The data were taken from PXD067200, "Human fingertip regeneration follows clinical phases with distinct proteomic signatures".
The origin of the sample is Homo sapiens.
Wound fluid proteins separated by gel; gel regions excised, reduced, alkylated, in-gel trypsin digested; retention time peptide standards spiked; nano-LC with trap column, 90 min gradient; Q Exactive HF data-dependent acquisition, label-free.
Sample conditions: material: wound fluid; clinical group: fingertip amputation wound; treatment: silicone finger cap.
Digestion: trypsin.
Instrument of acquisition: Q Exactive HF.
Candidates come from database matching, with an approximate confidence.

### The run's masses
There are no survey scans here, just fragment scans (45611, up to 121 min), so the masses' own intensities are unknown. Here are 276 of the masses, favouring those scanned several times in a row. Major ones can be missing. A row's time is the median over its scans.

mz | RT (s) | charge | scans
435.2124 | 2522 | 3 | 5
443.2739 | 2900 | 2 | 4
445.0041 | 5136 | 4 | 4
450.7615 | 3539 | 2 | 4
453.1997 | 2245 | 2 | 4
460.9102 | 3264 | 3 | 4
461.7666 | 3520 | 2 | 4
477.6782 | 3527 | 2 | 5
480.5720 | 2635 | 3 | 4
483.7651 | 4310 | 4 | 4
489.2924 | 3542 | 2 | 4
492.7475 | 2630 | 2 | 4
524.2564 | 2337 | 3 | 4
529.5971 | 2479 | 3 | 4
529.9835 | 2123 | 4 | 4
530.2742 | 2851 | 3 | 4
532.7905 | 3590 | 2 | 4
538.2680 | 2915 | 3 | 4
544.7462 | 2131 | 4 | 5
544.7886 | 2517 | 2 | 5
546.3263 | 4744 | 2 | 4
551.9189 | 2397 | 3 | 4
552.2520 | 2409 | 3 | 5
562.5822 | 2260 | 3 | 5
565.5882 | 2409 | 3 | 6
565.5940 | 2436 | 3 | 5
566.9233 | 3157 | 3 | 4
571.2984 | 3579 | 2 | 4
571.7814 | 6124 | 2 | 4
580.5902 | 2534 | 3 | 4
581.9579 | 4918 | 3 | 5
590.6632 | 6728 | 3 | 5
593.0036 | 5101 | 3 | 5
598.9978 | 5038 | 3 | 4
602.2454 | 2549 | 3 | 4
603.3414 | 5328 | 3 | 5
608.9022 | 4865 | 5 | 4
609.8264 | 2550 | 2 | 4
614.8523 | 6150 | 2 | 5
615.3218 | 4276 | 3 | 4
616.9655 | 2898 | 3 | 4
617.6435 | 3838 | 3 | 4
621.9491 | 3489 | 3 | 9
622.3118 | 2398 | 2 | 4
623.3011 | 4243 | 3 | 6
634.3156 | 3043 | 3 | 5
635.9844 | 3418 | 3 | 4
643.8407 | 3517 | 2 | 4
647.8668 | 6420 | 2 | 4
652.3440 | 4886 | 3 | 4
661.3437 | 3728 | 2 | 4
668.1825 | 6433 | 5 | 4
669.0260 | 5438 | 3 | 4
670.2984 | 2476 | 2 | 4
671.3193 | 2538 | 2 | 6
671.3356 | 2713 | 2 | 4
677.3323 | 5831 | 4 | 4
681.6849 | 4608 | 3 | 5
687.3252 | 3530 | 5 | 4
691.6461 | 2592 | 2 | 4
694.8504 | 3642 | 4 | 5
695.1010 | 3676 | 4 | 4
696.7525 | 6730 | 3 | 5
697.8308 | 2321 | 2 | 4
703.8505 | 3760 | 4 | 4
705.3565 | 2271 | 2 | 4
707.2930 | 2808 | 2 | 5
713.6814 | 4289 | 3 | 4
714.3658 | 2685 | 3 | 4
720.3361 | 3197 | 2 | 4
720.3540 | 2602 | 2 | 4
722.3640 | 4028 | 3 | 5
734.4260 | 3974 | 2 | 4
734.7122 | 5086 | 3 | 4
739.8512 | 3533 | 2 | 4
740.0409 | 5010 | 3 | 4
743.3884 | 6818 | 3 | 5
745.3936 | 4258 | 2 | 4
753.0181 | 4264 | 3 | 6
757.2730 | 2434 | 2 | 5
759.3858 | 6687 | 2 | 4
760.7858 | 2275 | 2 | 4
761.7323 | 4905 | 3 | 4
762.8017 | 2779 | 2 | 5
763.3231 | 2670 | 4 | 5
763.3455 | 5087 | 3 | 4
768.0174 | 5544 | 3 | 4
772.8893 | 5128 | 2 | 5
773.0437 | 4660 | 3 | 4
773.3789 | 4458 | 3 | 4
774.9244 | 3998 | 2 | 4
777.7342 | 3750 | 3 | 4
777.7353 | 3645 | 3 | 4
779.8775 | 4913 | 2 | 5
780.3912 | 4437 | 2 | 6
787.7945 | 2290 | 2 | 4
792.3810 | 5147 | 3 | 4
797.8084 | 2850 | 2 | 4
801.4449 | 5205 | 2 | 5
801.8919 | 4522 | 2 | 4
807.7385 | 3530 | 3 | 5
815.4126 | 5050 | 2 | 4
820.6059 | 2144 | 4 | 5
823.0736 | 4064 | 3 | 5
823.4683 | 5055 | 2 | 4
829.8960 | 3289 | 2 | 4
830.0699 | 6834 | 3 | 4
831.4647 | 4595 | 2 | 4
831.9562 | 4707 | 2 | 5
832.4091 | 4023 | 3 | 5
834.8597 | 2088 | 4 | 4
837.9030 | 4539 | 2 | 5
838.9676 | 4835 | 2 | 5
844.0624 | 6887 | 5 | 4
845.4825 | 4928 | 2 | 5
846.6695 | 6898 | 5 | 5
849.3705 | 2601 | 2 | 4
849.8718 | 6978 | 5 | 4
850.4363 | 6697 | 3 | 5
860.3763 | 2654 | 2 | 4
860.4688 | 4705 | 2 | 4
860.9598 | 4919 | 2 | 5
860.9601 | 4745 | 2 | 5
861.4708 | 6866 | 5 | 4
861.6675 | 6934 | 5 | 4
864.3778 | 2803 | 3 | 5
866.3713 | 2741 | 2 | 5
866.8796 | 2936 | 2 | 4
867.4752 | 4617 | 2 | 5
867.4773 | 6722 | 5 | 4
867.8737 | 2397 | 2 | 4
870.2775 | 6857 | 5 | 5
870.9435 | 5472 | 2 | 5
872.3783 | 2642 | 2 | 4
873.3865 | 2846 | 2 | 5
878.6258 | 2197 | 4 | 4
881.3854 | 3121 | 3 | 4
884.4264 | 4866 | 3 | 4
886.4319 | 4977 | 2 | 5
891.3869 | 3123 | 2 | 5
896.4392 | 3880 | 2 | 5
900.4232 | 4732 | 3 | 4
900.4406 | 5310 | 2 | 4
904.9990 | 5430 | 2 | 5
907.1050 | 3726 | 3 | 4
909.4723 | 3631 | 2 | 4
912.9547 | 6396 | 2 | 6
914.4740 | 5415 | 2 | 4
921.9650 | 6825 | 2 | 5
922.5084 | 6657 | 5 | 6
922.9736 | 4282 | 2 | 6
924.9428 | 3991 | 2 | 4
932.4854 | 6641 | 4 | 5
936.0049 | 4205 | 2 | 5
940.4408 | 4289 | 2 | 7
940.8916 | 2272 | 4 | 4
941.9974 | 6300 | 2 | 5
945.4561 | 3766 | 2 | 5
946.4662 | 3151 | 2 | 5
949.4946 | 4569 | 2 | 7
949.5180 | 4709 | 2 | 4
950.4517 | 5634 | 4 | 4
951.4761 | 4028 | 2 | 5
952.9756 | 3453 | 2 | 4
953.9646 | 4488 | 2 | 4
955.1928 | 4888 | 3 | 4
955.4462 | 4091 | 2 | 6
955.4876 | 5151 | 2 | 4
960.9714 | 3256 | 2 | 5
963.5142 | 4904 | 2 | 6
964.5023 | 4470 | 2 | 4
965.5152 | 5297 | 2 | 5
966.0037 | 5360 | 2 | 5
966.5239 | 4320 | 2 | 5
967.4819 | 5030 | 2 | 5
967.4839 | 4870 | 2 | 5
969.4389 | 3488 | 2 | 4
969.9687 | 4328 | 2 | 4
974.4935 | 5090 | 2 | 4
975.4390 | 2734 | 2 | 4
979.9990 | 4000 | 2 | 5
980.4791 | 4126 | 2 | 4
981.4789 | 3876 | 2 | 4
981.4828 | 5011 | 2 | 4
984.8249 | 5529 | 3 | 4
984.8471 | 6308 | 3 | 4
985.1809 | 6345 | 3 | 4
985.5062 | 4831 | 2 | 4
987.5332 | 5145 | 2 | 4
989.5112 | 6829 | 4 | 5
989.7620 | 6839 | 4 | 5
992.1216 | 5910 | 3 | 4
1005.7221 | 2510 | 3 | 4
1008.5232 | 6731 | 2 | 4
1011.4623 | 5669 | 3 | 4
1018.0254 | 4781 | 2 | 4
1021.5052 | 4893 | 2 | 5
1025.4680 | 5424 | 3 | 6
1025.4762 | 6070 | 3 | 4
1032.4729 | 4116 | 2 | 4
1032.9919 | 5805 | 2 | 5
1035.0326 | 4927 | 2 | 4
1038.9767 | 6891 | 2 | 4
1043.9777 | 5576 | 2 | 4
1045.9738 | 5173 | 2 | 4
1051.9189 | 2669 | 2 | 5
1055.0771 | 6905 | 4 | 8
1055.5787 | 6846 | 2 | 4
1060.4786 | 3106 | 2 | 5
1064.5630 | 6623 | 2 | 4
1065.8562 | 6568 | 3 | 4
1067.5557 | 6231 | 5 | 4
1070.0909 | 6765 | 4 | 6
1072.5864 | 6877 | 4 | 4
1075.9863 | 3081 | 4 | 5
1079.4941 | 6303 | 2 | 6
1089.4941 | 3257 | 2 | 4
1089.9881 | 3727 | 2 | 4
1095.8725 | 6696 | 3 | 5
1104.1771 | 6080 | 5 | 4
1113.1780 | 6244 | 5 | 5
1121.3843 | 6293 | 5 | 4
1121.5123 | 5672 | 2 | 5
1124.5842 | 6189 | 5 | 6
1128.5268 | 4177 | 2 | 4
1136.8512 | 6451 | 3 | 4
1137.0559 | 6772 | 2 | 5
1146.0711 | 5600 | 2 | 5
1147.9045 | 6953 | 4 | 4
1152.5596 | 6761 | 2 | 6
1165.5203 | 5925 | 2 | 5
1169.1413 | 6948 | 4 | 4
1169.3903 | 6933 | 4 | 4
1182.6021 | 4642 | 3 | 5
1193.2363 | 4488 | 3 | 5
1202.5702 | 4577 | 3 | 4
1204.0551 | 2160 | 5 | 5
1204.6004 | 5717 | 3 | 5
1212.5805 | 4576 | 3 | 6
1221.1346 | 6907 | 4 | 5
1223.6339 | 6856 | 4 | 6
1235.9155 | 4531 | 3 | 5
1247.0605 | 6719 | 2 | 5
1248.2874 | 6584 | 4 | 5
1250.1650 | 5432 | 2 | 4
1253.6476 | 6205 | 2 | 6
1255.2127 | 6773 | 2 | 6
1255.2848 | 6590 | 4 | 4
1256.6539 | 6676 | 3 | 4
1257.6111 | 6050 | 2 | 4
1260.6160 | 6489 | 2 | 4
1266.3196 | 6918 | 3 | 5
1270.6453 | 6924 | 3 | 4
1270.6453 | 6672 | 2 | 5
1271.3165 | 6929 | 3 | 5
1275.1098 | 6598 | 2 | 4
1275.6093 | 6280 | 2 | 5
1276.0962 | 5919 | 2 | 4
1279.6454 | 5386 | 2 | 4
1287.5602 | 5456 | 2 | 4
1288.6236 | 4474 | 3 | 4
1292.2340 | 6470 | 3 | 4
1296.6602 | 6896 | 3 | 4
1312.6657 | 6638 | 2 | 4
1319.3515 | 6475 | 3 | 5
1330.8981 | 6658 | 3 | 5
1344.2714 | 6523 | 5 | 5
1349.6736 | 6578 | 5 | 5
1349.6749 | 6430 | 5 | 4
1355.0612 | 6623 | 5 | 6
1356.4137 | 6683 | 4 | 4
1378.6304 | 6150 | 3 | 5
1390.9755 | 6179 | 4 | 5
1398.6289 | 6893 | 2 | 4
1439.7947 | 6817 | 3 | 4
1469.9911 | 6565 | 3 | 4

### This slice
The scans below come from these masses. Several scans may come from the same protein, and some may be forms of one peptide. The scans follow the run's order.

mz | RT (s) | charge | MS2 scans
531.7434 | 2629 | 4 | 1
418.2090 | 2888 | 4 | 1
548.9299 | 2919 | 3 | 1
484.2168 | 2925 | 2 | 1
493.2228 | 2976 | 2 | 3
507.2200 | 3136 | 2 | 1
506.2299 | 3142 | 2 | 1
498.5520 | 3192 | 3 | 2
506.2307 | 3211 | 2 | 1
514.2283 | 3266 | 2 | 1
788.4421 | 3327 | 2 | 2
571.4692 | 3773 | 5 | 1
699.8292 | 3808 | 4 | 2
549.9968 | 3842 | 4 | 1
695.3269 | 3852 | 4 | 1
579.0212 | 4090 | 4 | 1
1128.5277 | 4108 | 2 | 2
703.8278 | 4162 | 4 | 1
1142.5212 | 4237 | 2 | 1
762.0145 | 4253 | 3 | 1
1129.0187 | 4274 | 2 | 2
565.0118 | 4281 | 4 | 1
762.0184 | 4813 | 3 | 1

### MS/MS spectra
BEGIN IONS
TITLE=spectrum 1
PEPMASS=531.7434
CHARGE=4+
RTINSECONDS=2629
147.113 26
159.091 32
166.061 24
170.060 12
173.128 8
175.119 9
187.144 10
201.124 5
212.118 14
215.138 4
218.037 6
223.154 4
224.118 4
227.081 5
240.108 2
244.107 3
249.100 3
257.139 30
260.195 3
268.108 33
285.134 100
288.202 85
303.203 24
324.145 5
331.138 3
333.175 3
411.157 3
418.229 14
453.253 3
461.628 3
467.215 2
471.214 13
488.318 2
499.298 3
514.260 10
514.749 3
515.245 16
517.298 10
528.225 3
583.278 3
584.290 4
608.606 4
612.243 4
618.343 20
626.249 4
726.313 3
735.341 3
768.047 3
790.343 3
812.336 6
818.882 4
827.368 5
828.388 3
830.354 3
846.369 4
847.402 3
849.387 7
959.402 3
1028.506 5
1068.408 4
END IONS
Assignments:
y1 +K	147.113
y3 +GV	303.203
y4 +D	418.229
y5 +V	517.298
y6 +T	618.343
y10	1028.506
y10++	514.749
y11++ +H	583.278
y16++	827.368
b2 +FH	285.134
b3 +W	471.214
b7	830.354
b8 +E	959.402
y15-NH3++	790.343
b7-H2O	812.336
b11-NH3++	612.243
a2	257.139
internal TV-CO	173.128
internal TV	201.124
internal WG	244.107
internal HW	324.145
internal WGS	331.138
immonium W	159.091
Sequence: FHWGSTNEHGSEHTVDGVK (very strong, 99%)

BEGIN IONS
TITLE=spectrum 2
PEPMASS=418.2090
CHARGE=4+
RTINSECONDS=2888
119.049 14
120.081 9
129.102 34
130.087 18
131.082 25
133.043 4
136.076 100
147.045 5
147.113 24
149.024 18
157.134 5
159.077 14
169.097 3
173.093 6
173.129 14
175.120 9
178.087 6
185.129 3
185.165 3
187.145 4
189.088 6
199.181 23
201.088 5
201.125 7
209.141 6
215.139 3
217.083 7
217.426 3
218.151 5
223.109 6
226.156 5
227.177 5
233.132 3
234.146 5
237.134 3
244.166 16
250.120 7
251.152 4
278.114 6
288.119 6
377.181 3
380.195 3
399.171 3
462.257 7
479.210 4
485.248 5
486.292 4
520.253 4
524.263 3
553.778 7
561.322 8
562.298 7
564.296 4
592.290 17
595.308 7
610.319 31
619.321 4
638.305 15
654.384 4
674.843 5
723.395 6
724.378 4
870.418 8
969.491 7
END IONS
Assignments:
y1 +K	147.113
y2 +A	218.151
y7	870.418
y8 +V	969.491
y8++	485.248
y9++ +H	553.778
y10++ +L	610.319
y11++ +E	674.843
y1-H2O	129.102
y1-NH3	130.087
y2-NH3	201.125
a2	223.109
internal SAE	288.119
internal ELH	380.195
immonium Y	136.076
Sequence: YSAELHVAH(+57.02)WNSAK (moderate, 70%)

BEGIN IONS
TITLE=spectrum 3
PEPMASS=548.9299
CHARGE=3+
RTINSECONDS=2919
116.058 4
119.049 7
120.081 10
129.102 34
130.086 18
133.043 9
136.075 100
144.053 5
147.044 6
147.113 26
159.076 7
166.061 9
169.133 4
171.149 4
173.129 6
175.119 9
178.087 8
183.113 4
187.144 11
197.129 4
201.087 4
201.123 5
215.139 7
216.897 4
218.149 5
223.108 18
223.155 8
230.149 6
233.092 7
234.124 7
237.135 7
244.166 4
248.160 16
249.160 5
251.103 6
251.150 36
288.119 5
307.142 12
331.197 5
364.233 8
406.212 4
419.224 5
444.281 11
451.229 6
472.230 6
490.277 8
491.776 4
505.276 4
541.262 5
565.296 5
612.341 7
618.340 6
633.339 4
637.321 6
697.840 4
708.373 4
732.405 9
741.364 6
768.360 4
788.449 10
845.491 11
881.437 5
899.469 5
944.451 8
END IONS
Assignments:
y1 +K	147.113
y2 +A	218.149
y4 +NS	419.224
y8	944.451
y9++ +H	541.262
y12++ +AEL	697.840
y13++ +S	741.364
b2 +YS	251.103
y1-H2O	129.102
y1-NH3	130.086
y2-NH3	201.123
b2-H2O	233.092
a2	223.108
internal SAE	288.119
internal AELH	451.229
immonium Y	136.075
Sequence: YSAELHVAHW(+31.99)NSAK (strong, 85%)

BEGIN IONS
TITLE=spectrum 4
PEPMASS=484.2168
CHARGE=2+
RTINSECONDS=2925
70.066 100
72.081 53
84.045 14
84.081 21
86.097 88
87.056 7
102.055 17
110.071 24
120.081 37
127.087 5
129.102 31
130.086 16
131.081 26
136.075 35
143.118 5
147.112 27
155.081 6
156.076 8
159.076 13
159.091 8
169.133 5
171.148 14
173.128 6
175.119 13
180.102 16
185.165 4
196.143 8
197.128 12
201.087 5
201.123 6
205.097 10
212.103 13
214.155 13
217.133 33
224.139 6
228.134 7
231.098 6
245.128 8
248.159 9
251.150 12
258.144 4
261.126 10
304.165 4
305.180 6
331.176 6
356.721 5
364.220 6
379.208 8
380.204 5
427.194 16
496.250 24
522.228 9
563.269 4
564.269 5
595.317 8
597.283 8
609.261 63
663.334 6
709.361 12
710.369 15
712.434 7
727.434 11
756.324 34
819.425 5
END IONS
Assignments:
y1 +R	175.119
y4 +D(-18.01)SY	522.228
y5 +S	609.261
y6 +F	756.324
y7++ +P	427.194
b3 +GGP	212.103
a2	87.056
immonium P	70.066
immonium F	120.081
immonium Y	136.075
Sequence: GGPFSD(-18.01)SYR (moderate, 70%) or GGPFSDS(-18.01)YR (very weak, 15%)
The peaks do not settle the modification site.

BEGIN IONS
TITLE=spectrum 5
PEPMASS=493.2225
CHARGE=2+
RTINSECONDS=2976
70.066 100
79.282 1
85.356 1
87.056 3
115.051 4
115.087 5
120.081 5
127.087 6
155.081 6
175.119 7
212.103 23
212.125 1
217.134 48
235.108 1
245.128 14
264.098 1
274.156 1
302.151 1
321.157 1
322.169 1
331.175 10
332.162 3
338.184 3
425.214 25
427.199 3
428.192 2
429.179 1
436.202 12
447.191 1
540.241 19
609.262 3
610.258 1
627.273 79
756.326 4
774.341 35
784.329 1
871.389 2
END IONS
Assignments:
y1 +R	175.119
y2 +Y	338.184
y3 +S	425.214
y4 +D	540.241
y5 +S	627.273
y6 +F	774.341
y7 +P	871.389
y7++	436.202
b2 +GG	115.051
b3 +P	212.103
y2-NH3	321.157
y5-H2O	609.262
y6-H2O	756.326
y7-H2O++	427.199
b5-H2O	428.192
a2	87.056
internal GP-CO	127.087
internal GP	155.081
internal PF-CO	217.134
internal FS	235.108
internal PF	245.128
internal GPF	302.151
internal PFS	332.162
internal PFSD	447.191
immonium P	70.066
immonium F	120.081
Sequence: GGPFSDSYR (very strong, 99%)

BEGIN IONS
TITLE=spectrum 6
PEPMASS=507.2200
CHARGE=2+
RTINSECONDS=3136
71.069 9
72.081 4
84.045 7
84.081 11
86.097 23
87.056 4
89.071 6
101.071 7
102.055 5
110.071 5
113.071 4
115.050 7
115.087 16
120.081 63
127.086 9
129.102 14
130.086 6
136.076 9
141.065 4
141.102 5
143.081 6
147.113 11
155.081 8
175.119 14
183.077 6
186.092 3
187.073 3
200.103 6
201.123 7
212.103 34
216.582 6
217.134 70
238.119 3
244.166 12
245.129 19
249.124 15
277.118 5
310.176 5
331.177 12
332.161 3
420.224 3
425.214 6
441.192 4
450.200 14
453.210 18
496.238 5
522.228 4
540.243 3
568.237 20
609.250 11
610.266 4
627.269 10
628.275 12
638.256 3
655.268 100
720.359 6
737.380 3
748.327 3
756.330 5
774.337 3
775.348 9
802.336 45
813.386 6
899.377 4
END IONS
Compared with scan 5, this peptide measures about 28.00 Da heavier. The peaks in common include scan 5's b2, b3 and y1. Shifted by that mass, divided by the ion's charge: scan 5's y3 to 453.210, y4 to 568.237, y5 to 655.268, y6 to 802.336, y7++ to 450.200.
Assignments:
y1 +R	175.119
y3 +S(+27.99)Y	453.210
y4 +D	568.237
y5 +S	655.268
y6 +F	802.336
y7++ +P	450.200
b2 +GG	115.050
b3 +P	212.103
y7-H2O++	441.192
a2	87.056
internal GP-CO	127.086
internal GP	155.081
internal PF-CO	217.134
internal PF	245.129
internal PFS	332.161
immonium F	120.081
immonium Y	136.076
Sequence: GGPFSDS(+27.99)YR (moderate, 75%) or GGPFS(+27.99)DSYR (very weak, 15%)
The peaks do not settle the modification site.

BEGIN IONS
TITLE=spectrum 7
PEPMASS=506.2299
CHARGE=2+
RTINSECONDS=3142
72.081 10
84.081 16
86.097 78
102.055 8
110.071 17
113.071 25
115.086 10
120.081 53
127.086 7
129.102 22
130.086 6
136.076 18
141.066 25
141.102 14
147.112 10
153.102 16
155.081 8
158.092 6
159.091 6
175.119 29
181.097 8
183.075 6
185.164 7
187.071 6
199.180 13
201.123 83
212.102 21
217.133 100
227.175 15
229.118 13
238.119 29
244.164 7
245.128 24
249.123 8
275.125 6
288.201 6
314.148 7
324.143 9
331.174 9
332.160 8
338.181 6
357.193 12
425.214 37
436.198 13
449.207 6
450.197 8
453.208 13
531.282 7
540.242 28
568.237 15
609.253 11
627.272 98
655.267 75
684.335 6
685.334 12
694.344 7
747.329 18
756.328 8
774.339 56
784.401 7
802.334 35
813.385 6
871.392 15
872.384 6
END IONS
Relative to scan 5, the neutral mass is about 26.01 Da heavier. Shared peaks include scan 5's y1, y2, y3, y4, y5, y6, y7 and y7++. Shifted by that mass: that scan's b2 to 141.066, b3 to 238.119.
Assignments:
y1 +R	175.119
y2 +Y	338.181
y3 +S	425.214
y4 +D	540.242
y5 +S	627.272
y6 +F	774.339
y7 +P	871.392
y7++	436.198
b2 +(+26.02)-GG	141.066
b3 +P	238.119
y1-NH3	158.092
y6-H2O	756.328
a2	113.071
internal PFS-H2O	314.148
internal PFS	332.160
immonium F	120.081
immonium Y	136.076
Sequence: (+26.02)-GGPFSDSYR (strong, 85%)

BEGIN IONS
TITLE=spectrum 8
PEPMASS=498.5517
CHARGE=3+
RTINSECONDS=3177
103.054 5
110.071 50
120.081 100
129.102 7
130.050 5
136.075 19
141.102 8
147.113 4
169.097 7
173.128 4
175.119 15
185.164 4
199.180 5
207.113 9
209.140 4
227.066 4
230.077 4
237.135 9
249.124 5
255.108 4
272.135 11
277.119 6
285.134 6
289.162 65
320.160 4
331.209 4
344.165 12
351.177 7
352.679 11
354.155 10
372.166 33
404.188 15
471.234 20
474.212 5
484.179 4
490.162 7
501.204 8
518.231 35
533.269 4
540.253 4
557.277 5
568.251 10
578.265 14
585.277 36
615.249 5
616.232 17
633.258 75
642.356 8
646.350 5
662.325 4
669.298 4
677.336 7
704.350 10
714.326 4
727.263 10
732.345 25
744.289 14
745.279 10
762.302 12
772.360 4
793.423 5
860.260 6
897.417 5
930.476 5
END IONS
Assignments:
y1 +R	175.119
y2 +N	289.162
y3 +D	404.188
y4 +N	518.231
y5 +D	633.258
y6 +E	762.302
b3 +SFH	372.166
b4 +V	471.234
b5 +N	585.277
b6 +F	732.345
y2-NH3	272.135
y4-NH3	501.204
y5-H2O	615.249
y5-NH3	616.232
y6-H2O	744.289
y6-NH3	745.279
b3-H2O	354.155
b5-NH3	568.251
a2	207.113
a6	704.350
internal HV-CO	209.140
internal DN	230.077
internal HV	237.135
internal FE-CO	249.124
internal FE	277.119
internal FH	285.134
internal HVN	351.177
immonium H	110.071
immonium F	120.081
Sequence: SFHVNFEDNDNR (very strong, 99%)

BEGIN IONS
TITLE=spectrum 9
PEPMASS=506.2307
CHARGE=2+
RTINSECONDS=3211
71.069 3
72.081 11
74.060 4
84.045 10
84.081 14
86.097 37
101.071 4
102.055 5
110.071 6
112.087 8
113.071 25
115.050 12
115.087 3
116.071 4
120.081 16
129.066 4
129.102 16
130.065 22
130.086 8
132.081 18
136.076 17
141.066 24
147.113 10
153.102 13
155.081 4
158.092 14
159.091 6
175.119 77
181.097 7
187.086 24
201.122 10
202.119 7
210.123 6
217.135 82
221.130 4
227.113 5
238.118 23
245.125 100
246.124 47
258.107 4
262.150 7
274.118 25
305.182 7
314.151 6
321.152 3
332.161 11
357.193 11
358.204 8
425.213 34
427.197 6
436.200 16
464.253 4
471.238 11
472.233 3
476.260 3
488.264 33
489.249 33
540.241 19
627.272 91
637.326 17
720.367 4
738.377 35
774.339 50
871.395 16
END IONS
The same precursor as scan 7. Recurring here: that scan's b3, y1, y3, y4, y5, y6, y7 and y7++.
Assignments:
y1 +R	175.119
y3 +SY	425.213
y4 +D	540.241
y5 +S	627.272
y6 +F	774.339
y7 +P	871.395
y7++	436.200
b1 +(+26.02)-G	84.045
b2 +G	141.066
b3 +P	238.118
y1-NH3	158.092
y2-NH3	321.152
y7-H2O++	427.197
a2	113.071
a3	210.123
internal PFS-H2O	314.151
internal PFS	332.161
immonium R-NH3	112.087
immonium F	120.081
immonium Y	136.076
Sequence: (+26.02)-GGPFSDSYR (strong, 85%)

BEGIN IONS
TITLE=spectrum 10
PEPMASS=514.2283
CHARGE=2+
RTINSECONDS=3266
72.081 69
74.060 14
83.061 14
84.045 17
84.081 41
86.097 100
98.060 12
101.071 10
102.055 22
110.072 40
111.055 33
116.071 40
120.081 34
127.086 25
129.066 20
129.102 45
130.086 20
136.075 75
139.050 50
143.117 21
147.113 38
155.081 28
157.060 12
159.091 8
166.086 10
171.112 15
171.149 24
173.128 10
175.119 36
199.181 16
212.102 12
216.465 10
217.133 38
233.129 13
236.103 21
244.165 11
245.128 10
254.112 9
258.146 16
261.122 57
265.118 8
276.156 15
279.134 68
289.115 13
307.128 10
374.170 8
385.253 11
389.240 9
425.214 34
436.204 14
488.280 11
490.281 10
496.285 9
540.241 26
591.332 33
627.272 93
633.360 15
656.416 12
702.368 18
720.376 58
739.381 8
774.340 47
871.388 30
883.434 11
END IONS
Compared with scan 5, the neutral mass is about 42.01 Da heavier. Shared peaks include that scan's y1, y3, y4, y5, y6, y7 and y7++. Shifted by that mass: that scan's b2 to 157.060, b3 to 254.112.
Assignments:
y1 +R	175.119
y3 +SY	425.214
y4 +D	540.241
y5 +S	627.272
y6 +F	774.340
y7 +P	871.388
y7++	436.204
b2 +(+42.01)-GG	157.060
b3 +P	254.112
b2-H2O	139.050
b3-H2O	236.103
a2	129.066
immonium F	120.081
immonium Y	136.075
Sequence: (+42.01)-GGPFSDSYR (strong, 85%)

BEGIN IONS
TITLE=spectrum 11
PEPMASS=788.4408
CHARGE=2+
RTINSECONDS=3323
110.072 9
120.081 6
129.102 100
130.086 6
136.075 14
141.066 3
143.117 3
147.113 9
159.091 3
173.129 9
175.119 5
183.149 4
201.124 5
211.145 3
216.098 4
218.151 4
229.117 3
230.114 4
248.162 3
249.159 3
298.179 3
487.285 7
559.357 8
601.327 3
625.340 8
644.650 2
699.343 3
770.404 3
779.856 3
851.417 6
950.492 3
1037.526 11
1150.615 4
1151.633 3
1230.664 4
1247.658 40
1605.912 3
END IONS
Assignments:
y1 +K	147.113
y2 +A	218.151
y5 +PAT	487.285
y6 +N	601.327
y8 +SY	851.417
y9 +V	950.492
y10 +S	1037.526
y11 +I	1150.615
y12 +P	1247.658
b2 +SL	201.124
y1-H2O	129.102
y1-NH3	130.086
a2	173.129
immonium Y	136.075
Sequence: SLKPISVSYNPATAK (very strong, 99%)

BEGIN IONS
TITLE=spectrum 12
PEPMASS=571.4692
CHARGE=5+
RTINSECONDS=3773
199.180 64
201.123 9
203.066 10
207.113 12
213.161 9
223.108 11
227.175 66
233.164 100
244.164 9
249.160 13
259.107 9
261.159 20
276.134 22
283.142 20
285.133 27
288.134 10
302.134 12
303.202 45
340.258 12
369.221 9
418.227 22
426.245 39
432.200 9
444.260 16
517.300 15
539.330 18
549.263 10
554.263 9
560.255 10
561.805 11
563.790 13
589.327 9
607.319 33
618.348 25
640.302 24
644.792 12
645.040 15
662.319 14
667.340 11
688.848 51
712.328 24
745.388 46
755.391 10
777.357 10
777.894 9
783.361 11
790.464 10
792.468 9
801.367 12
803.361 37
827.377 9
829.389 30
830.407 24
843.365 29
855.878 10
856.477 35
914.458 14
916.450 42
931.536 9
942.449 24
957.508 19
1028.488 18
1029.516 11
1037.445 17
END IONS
Assignments:
y3 +GVK	303.202
y4 +D	418.227
y5 +V	517.300
y6 +T	618.348
y7 +H	755.391
y10 +GSE	1028.488
y15++	827.377
y16++ +G	855.878
b2 +LF	261.159
a2	233.164
internal FHF	432.200
Sequence: LFQFHFHWGSTNEH(+57.02)GSEHTVDGVK (very weak, 15%) or LFQFHFHWGSTNE(+57.02)HGSEHTVDGVK (very weak, 5%) or LFQFH(+57.02)FHWGSTNEHGSEHTVDGVK (very weak, 5%) or LFQFHFH(+57.02)WGSTNEHGSEHTVDGVK (very weak, 5%)
The peaks do not settle the modification site.

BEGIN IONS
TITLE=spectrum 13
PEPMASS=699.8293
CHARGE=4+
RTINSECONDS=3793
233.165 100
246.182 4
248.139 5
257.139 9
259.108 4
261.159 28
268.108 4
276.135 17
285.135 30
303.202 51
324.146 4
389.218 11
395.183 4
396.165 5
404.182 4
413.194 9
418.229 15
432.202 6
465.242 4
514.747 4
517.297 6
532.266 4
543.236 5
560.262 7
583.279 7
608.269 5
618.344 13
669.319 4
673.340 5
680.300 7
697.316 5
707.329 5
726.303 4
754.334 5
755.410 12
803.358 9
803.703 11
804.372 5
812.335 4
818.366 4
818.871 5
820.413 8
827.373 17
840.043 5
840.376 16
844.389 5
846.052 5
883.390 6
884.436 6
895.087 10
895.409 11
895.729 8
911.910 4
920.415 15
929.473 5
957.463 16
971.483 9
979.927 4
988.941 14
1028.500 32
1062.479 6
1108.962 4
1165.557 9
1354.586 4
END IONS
Relative to scan 1, the neutral mass is about 672.34 Da heavier. The peaks in common include scan 1's y3, y4, y5, y6, y10, y10++, y11++ and y16++. Shifted by that mass: scan 1's b2 to 957.463 (b7 here).
Assignments:
y2 +VK	246.182
y3 +G	303.202
y4 +D	418.229
y5 +V	517.297
y6 +T	618.344
y7 +H	755.410
y8 +E	884.436
y9 +S	971.483
y10 +G	1028.500
y10++	514.747
y11 +H	1165.557
y11++	583.279
y12+++ +E	432.202
y16++	827.373
y17++ +W	920.415
y18++ +H	988.941
y19++ +F	1062.479
y20+++ +H	754.334
y21+++ +F	803.358
y22+++ +Q	846.052
y23+++ +F	895.087
b2 +LF	261.159
b3 +Q	389.218
b5 +FH	673.340
b6 +F	820.413
b7 +H	957.463
y16-H2O++	818.366
y16-NH3++	818.871
y17-NH3++	911.910
y18-H2O++	979.927
a2	233.165
a7	929.473
internal FQ-CO	248.139
internal FH-CO	257.139
internal FQ	276.135
internal FH	285.135
internal HW	324.146
internal QFH	413.194
internal FQFH	560.262
internal HFHW	608.269
Sequence: LFQFHFHWGSTNEHGSEHTVDGVK (very strong, 99%)

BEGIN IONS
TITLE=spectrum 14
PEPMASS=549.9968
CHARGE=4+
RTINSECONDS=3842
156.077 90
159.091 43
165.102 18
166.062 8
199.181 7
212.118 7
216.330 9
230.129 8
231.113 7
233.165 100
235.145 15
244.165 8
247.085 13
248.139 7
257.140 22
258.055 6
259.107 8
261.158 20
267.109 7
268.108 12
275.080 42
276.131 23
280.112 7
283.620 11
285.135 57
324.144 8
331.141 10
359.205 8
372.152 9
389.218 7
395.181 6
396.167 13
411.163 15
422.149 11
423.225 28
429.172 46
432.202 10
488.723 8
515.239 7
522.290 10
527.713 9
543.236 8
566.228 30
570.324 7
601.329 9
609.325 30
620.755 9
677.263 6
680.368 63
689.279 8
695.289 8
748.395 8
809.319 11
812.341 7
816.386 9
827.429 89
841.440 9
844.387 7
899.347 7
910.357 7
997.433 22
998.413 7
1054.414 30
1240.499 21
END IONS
Against scan 13, the neutral mass is about 599.33 Da lighter. Recurring here: scan 13's b2 and b3. Shifted by that mass, divided by the ion's charge: scan 13's y7 to 156.077 (y1 here), y9 to 372.152 (y3 here), y10 to 429.172 (y4 here), y11 to 566.228 (y5 here), y11++ to 283.620 (y5++ here).
Assignments:
y1 +H	156.077
y3 +SE	372.152
y4 +G	429.172
y5 +H	566.228
y5++	283.620
y7 +NE	809.319
y8 +T	910.357
y10 +GS	1054.414
y10++	527.713
y11 +W	1240.499
y11++	620.755
y12++ +H	689.279
y17+++	695.289
b2 +LF	261.158
b3 +Q	389.218
b13++	816.386
y2-H2O	267.109
y4-H2O	411.163
y6-H2O	677.263
a2	233.165
internal FH-CO	257.140
internal FH	285.135
internal HW	324.144
internal WGS	331.141
internal FHF	432.202
immonium W	159.091
Sequence: LFQFHFHWGSTNEHGSEH (very strong, 99%)

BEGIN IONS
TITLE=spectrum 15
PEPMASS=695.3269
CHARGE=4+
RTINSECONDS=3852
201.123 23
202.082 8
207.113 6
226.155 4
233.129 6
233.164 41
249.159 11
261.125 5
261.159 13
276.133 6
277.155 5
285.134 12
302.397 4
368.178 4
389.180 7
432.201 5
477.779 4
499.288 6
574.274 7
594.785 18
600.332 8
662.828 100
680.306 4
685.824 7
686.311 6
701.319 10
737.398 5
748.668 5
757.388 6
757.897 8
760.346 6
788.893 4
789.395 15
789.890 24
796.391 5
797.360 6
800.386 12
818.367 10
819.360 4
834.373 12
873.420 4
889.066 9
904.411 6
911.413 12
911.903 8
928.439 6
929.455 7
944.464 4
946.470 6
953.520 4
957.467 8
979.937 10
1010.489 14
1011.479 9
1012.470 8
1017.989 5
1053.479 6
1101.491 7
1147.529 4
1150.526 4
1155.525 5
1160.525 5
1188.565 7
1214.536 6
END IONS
Compared with scan 13, the neutral mass is about 18.01 Da lighter. Shared peaks include that scan's b2 and b7. Shifted by that mass: that scan's y5 to 499.288, y6 to 600.332, y7 to 737.398, y10 to 1010.489, y11 to 1147.529.
Assignments:
y5	499.288
y6 +T	600.332
y7 +H	737.398
y10 +GSE	1010.489
y11 +H	1147.529
y11++	574.274
y16++	818.367
y17++ +W	911.413
y18++ +H	979.937
y19++ +F	1053.479
y21+++ +FH	797.360
y23+++ +FQ	889.066
b2 +LF	261.159
b7	957.467
b11-H2O++	685.824
b11-NH3++	686.311
b15-H2O++	904.411
a2	233.164
internal FHF	432.201
Sequence: LFQFHFHWGSTNEHGSEHTVD(-18.01)GVK (moderate, 80%)

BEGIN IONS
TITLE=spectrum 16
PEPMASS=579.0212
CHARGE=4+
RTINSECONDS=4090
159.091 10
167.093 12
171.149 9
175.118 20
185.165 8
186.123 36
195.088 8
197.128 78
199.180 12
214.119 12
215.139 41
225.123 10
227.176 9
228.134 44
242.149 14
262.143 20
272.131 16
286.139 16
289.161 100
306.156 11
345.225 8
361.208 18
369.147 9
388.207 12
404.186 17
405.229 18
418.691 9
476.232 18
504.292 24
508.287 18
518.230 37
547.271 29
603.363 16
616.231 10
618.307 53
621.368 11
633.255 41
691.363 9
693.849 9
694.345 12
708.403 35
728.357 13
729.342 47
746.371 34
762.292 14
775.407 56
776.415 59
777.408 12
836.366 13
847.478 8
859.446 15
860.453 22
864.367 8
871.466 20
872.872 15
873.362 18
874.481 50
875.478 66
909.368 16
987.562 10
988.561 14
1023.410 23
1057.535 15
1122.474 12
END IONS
Assignments:
y1 +R	175.118
y2 +N	289.161
y3 +D	404.186
y4 +N	518.230
y5 +D	633.255
y6 +E	762.292
y7 +F	909.368
y8 +N	1023.410
y9 +V	1122.474
y14++	872.872
y5-NH3	616.231
y14-NH3++	864.367
b2-H2O	225.123
b12-H2O++	693.849
b12-NH3++	694.345
a2	215.139
Sequence: EIINVGHSFH(+57.02)VNFEDNDNR (very weak, 35%) or EIINVGH(+57.02)SFHVNFEDNDNR (very weak, 35%)
The peaks do not settle the modification site.

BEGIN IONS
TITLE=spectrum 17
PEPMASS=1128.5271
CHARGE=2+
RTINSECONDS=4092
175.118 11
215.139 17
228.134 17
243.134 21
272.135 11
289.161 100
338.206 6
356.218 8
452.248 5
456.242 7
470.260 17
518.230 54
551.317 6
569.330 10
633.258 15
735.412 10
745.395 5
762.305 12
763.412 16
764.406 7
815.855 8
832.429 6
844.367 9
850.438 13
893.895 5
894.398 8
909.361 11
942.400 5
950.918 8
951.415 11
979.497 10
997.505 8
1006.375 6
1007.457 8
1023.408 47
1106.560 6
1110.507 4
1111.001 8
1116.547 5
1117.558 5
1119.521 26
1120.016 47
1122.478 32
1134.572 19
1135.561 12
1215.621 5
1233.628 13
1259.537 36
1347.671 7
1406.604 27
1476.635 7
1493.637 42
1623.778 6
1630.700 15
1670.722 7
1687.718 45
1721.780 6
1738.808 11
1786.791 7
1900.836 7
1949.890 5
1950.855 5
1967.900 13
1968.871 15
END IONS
Relative to scan 8, the neutral mass is about 762.41 Da heavier. Recurring here: that scan's y1, y2, y4, y5 and y6. Moved by the same mass: that scan's b3 to 1134.572 (b10 here), b4 to 1233.628 (b11 here), b5 to 1347.671 (b12 here).
Assignments:
y1 +R	175.118
y2 +N	289.161
y4 +ND	518.230
y5 +D	633.258
y6 +E	762.305
y7 +F	909.361
y8 +N	1023.408
y9 +V	1122.478
y10 +H	1259.537
y11 +F	1406.604
y12 +S	1493.637
y13 +H	1630.700
y13++	815.855
y14 +G	1687.718
y14++	844.367
y15 +V	1786.791
y15++	893.895
y16 +N	1900.836
y16++	950.918
y17++ +I	1007.457
b2 +EI	243.134
b3 +I	356.218
b4 +N	470.260
b5 +V	569.330
b7 +GH	763.412
b8 +S	850.438
b9 +F	997.505
b10 +H	1134.572
b11 +V	1233.628
b12 +N	1347.671
b14 +FE	1623.778
b15 +D	1738.808
b17 +ND	1967.900
y2-NH3	272.135
y8-NH3	1006.375
y16-NH3++	942.400
b3-H2O	338.206
b4-H2O	452.248
b5-H2O	551.317
b7-H2O	745.395
b8-H2O	832.429
b9-H2O	979.497
b10-H2O	1116.547
b11-H2O	1215.621
b15-NH3	1721.780
b17-H2O	1949.890
b17-NH3	1950.855
a2	215.139
a7	735.412
p-H2O++	1119.521
p-NH3++	1120.016
internal IN	228.134
y15++ isotope	894.398
y16++ isotope	951.415
b10-H2O isotope	1117.558
Sequence: EIINVGHSFHVNFEDNDNR (very strong, 99%)

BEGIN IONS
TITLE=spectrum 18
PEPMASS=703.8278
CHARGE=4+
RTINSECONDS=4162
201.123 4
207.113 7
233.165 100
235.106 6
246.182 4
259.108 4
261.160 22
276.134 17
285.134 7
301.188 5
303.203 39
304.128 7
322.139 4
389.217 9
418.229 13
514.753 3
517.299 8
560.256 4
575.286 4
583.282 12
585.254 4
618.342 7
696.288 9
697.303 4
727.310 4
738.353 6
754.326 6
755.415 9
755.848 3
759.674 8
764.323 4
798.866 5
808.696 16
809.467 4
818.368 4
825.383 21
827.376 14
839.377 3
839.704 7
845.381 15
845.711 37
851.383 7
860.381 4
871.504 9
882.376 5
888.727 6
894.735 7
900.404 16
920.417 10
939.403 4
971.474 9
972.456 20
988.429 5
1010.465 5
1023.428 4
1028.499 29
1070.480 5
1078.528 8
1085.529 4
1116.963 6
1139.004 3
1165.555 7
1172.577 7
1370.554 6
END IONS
Against scan 13, the neutral mass is about 15.99 Da heavier. Recurring here: that scan's y6, y9, y10, y10++, y11, y11++, y16++ and y17++. Moved by the same mass, divided by the ion's charge: that scan's y19++ to 1070.480, y20+++ to 759.674, y21+++ to 808.696, y22+++ to 851.383, y23+++ to 900.404.
Assignments:
y2 +VK	246.182
y3 +G	303.203
y4 +D	418.229
y5 +V	517.299
y6 +T	618.342
y9 +SEH	971.474
y10 +G	1028.499
y10++	514.753
y11 +H	1165.555
y11++	583.282
y15++	798.866
y16++ +G	827.376
y17++ +W	920.417
y19++ +FH(+15.99)	1070.480
y20++ +H	1139.004
y20+++	759.674
y21+++ +F	808.696
y22+++ +Q	851.383
y23+++ +F	900.404
b2 +LF	261.160
b3 +Q	389.217
y16-H2O++	818.368
y18-NH3++	988.429
a2	233.165
internal TV	201.123
internal FQ	276.134
internal FH	285.134
internal FHFH(+15.99)	585.254
Sequence: LFQFHFH(+15.99)WGSTNEHGSEHTVDGVK (weak, 55%) or LFQFH(+15.99)FHWGSTNEHGSEHTVDGVK (very weak, 15%) or LFQFHFHW(+15.99)GSTNEHGSEHTVDGVK (very weak, 5%)
The peaks do not settle the modification site.

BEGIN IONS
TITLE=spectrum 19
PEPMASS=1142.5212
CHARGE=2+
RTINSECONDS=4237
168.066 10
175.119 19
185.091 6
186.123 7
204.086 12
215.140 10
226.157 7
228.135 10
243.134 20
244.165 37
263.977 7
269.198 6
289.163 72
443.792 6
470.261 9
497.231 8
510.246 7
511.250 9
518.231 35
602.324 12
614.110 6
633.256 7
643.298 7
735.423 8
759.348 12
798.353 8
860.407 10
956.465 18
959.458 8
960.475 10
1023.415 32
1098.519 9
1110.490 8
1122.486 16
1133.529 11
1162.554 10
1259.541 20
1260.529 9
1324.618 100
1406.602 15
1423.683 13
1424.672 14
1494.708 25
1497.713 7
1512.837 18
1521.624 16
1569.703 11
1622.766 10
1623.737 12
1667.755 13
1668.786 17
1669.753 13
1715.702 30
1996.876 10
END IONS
Against scan 17, this peptide measures about 27.99 Da heavier. Recurring here: scan 17's y1, y2, y4, y5, y8, y9, y10 and y11. Shifted by that mass: scan 17's b10 to 1162.554, y12 to 1521.624, y14 to 1715.702.
Assignments:
y1 +R	175.119
y2 +N	289.163
y4 +ND	518.231
y5 +D	633.256
y8 +NFE	1023.415
y9 +V	1122.486
y10 +H	1259.541
y11 +F	1406.602
y12 +S(+27.99)	1521.624
y14 +GH	1715.702
b2 +EI	243.134
b4 +IN	470.261
b10	1162.554
a2	215.140
p-H2O++	1133.529
Sequence: EIINVGHS(+27.99)FHVNFEDNDNR (strong, 90%)

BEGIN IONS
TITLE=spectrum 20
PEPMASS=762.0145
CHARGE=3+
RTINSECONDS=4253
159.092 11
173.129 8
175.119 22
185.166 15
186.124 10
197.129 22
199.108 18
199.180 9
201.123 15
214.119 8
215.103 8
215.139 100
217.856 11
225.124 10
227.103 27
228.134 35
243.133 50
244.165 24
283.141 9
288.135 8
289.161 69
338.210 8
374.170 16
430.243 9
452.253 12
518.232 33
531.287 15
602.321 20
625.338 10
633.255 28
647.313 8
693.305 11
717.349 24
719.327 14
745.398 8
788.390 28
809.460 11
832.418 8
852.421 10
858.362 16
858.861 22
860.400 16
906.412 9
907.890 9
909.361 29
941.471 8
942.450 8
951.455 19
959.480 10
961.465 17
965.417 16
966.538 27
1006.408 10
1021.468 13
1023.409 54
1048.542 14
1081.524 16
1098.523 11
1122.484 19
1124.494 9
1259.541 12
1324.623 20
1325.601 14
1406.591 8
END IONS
The same neutral mass as scan 19, in a different charge state and at about the same time. The peaks in common include that scan's y1, y2, y4, y5, y8, y9, y10 and y11.
Assignments:
y1 +R	175.119
y2 +N	289.161
y4 +ND	518.232
y5 +D	633.255
y7 +FE	909.361
y8 +N	1023.409
y9 +V	1122.484
y10 +H	1259.541
y11 +F	1406.591
y14++ +GHS(+27.99)	858.362
y15++ +V	907.890
y17++ +IN	1021.468
b2 +EI	243.133
b2-H2O	225.124
b3-H2O	338.210
b4-H2O	452.253
b7-H2O	745.398
a2	215.139
internal NV-CO	186.124
internal NV	214.119
internal IN	228.134
y14++ isotope	858.861
Sequence: EIINVGHS(+27.99)FHVNFEDNDNR (strong, 85%)

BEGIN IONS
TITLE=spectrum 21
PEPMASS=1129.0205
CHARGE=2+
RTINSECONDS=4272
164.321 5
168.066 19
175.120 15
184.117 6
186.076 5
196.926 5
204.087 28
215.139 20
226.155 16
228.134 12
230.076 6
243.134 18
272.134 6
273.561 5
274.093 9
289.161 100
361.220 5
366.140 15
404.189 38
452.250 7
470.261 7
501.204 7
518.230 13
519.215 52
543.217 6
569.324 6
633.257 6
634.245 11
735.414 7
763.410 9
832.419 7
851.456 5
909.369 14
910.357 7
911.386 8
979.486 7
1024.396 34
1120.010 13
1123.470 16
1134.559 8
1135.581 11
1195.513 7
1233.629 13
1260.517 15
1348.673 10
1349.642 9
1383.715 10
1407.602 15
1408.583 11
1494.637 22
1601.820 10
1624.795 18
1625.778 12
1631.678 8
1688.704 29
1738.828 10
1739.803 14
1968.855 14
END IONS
Compared with scan 17, the neutral mass is about 0.99 Da heavier. The peaks in common include that scan's b7, b10, b11, y1, y2, y4, y5 and y7. Shifted by that mass: scan 17's b12 to 1348.673, b14 to 1624.795, b15 to 1739.803, b17 to 1968.855, y8 to 1024.396.
Assignments:
y1 +R	175.120
y2 +N	289.161
y3 +D	404.189
y4 +N	518.230
y5 +D	633.257
y7 +FE	909.369
y8 +N(+0.98)	1024.396
y9 +V	1123.470
y10 +H	1260.517
y11 +F	1407.602
y12 +S	1494.637
y13 +H	1631.678
y14 +G	1688.704
b2 +EI	243.134
b4 +IN	470.261
b5 +V	569.324
b7 +GH	763.410
b10 +SFH	1134.559
b11 +V	1233.629
b12 +N(+0.98)	1348.673
b14 +FE	1624.795
b15 +D	1739.803
b17 +ND	1968.855
y2-NH3	272.134
y4-NH3	501.204
b4-H2O	452.250
b8-H2O	832.419
b9-H2O	979.486
a2	215.139
a7	735.414
p-H2O++	1120.010
internal IN	228.134
internal DN	230.076
Sequence: EIINVGHSFHVN(+0.98)FEDNDNR (moderate, 70%) or EIINVGHSFHVNFEDN(+0.98)DNR (very weak, 25%)
The peaks do not settle the modification site.

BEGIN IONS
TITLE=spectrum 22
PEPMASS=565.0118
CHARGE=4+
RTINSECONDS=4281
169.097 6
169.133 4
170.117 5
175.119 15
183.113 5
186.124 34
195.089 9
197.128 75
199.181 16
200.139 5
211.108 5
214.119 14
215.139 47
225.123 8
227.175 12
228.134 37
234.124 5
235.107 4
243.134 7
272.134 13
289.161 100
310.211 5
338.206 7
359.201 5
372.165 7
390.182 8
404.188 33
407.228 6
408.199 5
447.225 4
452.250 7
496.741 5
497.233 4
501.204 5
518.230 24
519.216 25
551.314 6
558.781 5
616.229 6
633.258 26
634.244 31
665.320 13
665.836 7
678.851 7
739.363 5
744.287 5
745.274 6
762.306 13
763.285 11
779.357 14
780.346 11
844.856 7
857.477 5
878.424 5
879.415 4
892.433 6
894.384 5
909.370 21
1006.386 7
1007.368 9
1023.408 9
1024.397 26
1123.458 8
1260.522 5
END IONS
Compared with scan 17, this peptide measures about 0.98 Da heavier. Recurring here: that scan's b2, y1, y2, y4, y5, y6 and y7. Moved by the same mass, divided by the ion's charge: that scan's y8 to 1024.397, y9 to 1123.458, y10 to 1260.522, y14++ to 844.856, y15++ to 894.384.
Assignments:
y1 +R	175.119
y2 +N	289.161
y3 +D	404.188
y4 +N	518.230
y5 +D	633.258
y6 +E	762.306
y7 +F	909.370
y8 +N(+0.98)	1024.397
y9 +V	1123.458
y10 +H	1260.522
y14++	844.856
y15++ +V	894.384
b2 +EI	243.134
y2-NH3	272.134
y4-NH3	501.204
y5-NH3	616.229
y6-H2O	744.287
y6-NH3	745.274
y8-H2O	1006.386
y8-NH3	1007.368
b2-H2O	225.123
b3-H2O	338.206
b4-H2O	452.250
b5-H2O	551.314
b10-H2O++	558.781
b12-H2O++	665.836
b13-H2O++	739.363
a2	215.139
internal NV-CO	186.124
internal GH	195.089
internal II-CO	199.181
internal IN-CO	200.139
internal NV	214.119
internal II	227.175
internal IN	228.134
internal SF	235.107
internal HSF	372.165
internal NVGH	408.199
Sequence: EIINVGHSFHVN(+0.98)FEDNDNR (very strong, 98%)

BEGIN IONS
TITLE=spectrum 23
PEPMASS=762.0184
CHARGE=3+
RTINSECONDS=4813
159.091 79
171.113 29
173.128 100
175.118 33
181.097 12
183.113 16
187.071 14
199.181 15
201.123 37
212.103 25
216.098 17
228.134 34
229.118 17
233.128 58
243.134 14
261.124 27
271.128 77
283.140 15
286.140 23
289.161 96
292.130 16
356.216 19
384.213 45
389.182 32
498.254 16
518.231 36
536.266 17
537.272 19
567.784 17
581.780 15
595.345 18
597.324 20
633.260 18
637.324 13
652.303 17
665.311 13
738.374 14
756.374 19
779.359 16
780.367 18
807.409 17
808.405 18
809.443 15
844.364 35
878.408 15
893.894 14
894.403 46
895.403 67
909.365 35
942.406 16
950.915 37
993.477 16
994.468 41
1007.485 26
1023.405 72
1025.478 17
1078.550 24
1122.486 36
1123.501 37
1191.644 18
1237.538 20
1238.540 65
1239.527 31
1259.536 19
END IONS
The same neutral mass as scan 19, at another charge, but 10 min later. A modification may sit on another residue here, which would move the fragments between the two sites. Recurring here: that scan's y1, y2, y4, y5, y8, y9 and y10.
Assignments:
y1 +R	175.118
y2 +N	289.161
y4 +ND	518.231
y5 +D	633.260
y7 +FE	909.365
y8 +N	1023.405
y9 +V	1122.486
y10 +H	1259.536
y14++	844.364
y15++ +V	893.894
y16++ +N	950.915
b2 +(+27.99)-EI	271.128
b3 +I	384.213
b4 +N	498.254
b5 +V	597.324
b10++	581.780
y16-NH3++	942.406
b6-NH3	637.324
b9-H2O	1007.485
a2	243.134
a3	356.216
Sequence: (+27.99)-EIINVGHSFHVNFEDNDNR (strong, 90%)

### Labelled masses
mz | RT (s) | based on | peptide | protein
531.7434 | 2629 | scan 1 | FHWGSTNEHGSEHTVDGVK | CA1
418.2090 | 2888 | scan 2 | YSAELHVAH(+57.02)WNSAK (uncertain) | CA1, if the peptide is right
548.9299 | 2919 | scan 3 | YSAELHVAHW(+31.99)NSAK | CA1
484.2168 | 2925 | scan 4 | GGPFSD(-18.01)SYR (site uncertain) | CA1
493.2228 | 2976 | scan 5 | GGPFSDSYR | CA1
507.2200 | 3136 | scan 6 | GGPFSDS(+27.99)YR (site uncertain) | CA1
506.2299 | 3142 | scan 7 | (+26.02)-GGPFSDSYR | CA1
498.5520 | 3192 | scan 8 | SFHVNFEDNDNR | CA1
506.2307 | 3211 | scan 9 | (+26.02)-GGPFSDSYR | CA1
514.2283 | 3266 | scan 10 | (+42.01)-GGPFSDSYR | CA1
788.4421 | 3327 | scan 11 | SLKPISVSYNPATAK | CA1
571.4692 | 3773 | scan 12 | LFQFHFHWGSTNEH(+57.02)GSEHTVDGVK (only a guess) | CA1, if the peptide is right
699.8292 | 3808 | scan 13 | LFQFHFHWGSTNEHGSEHTVDGVK | CA1
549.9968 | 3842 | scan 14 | LFQFHFHWGSTNEHGSEH | CA1
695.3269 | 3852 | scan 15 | LFQFHFHWGSTNEHGSEHTVD(-18.01)GVK (uncertain) | CA1, if the peptide is right
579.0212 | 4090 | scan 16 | EIINVGHSFH(+57.02)VNFEDNDNR (only a guess) | CA1, if the peptide is right
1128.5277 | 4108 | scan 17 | EIINVGHSFHVNFEDNDNR | CA1
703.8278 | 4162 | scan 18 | LFQFHFH(+15.99)WGSTNEHGSEHTVDGVK (uncertain) | CA1, if the peptide is right
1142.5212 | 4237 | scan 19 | EIINVGHS(+27.99)FHVNFEDNDNR | CA1
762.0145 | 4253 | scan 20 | EIINVGHS(+27.99)FHVNFEDNDNR | CA1
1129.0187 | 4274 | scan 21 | EIINVGHSFHVN(+0.98)FEDNDNR (site uncertain) | CA1
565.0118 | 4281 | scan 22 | EIINVGHSFHVN(+0.98)FEDNDNR | CA1
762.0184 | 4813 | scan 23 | (+27.99)-EIINVGHSFHVNFEDNDNR | CA1

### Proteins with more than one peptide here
- Scans 1, 3, 4, 5, 6, 7, 8, 9, 10, 11, 13, 14, 17, 19, 20, 21, 22 and 23: 8 peptides of Carbonic anhydrase 1 (CA1, P00915). These scans cover residues 44-77 and 82-128 of its 261 residues. Scans 2, 12, 15, 16 and 18 may belong here too.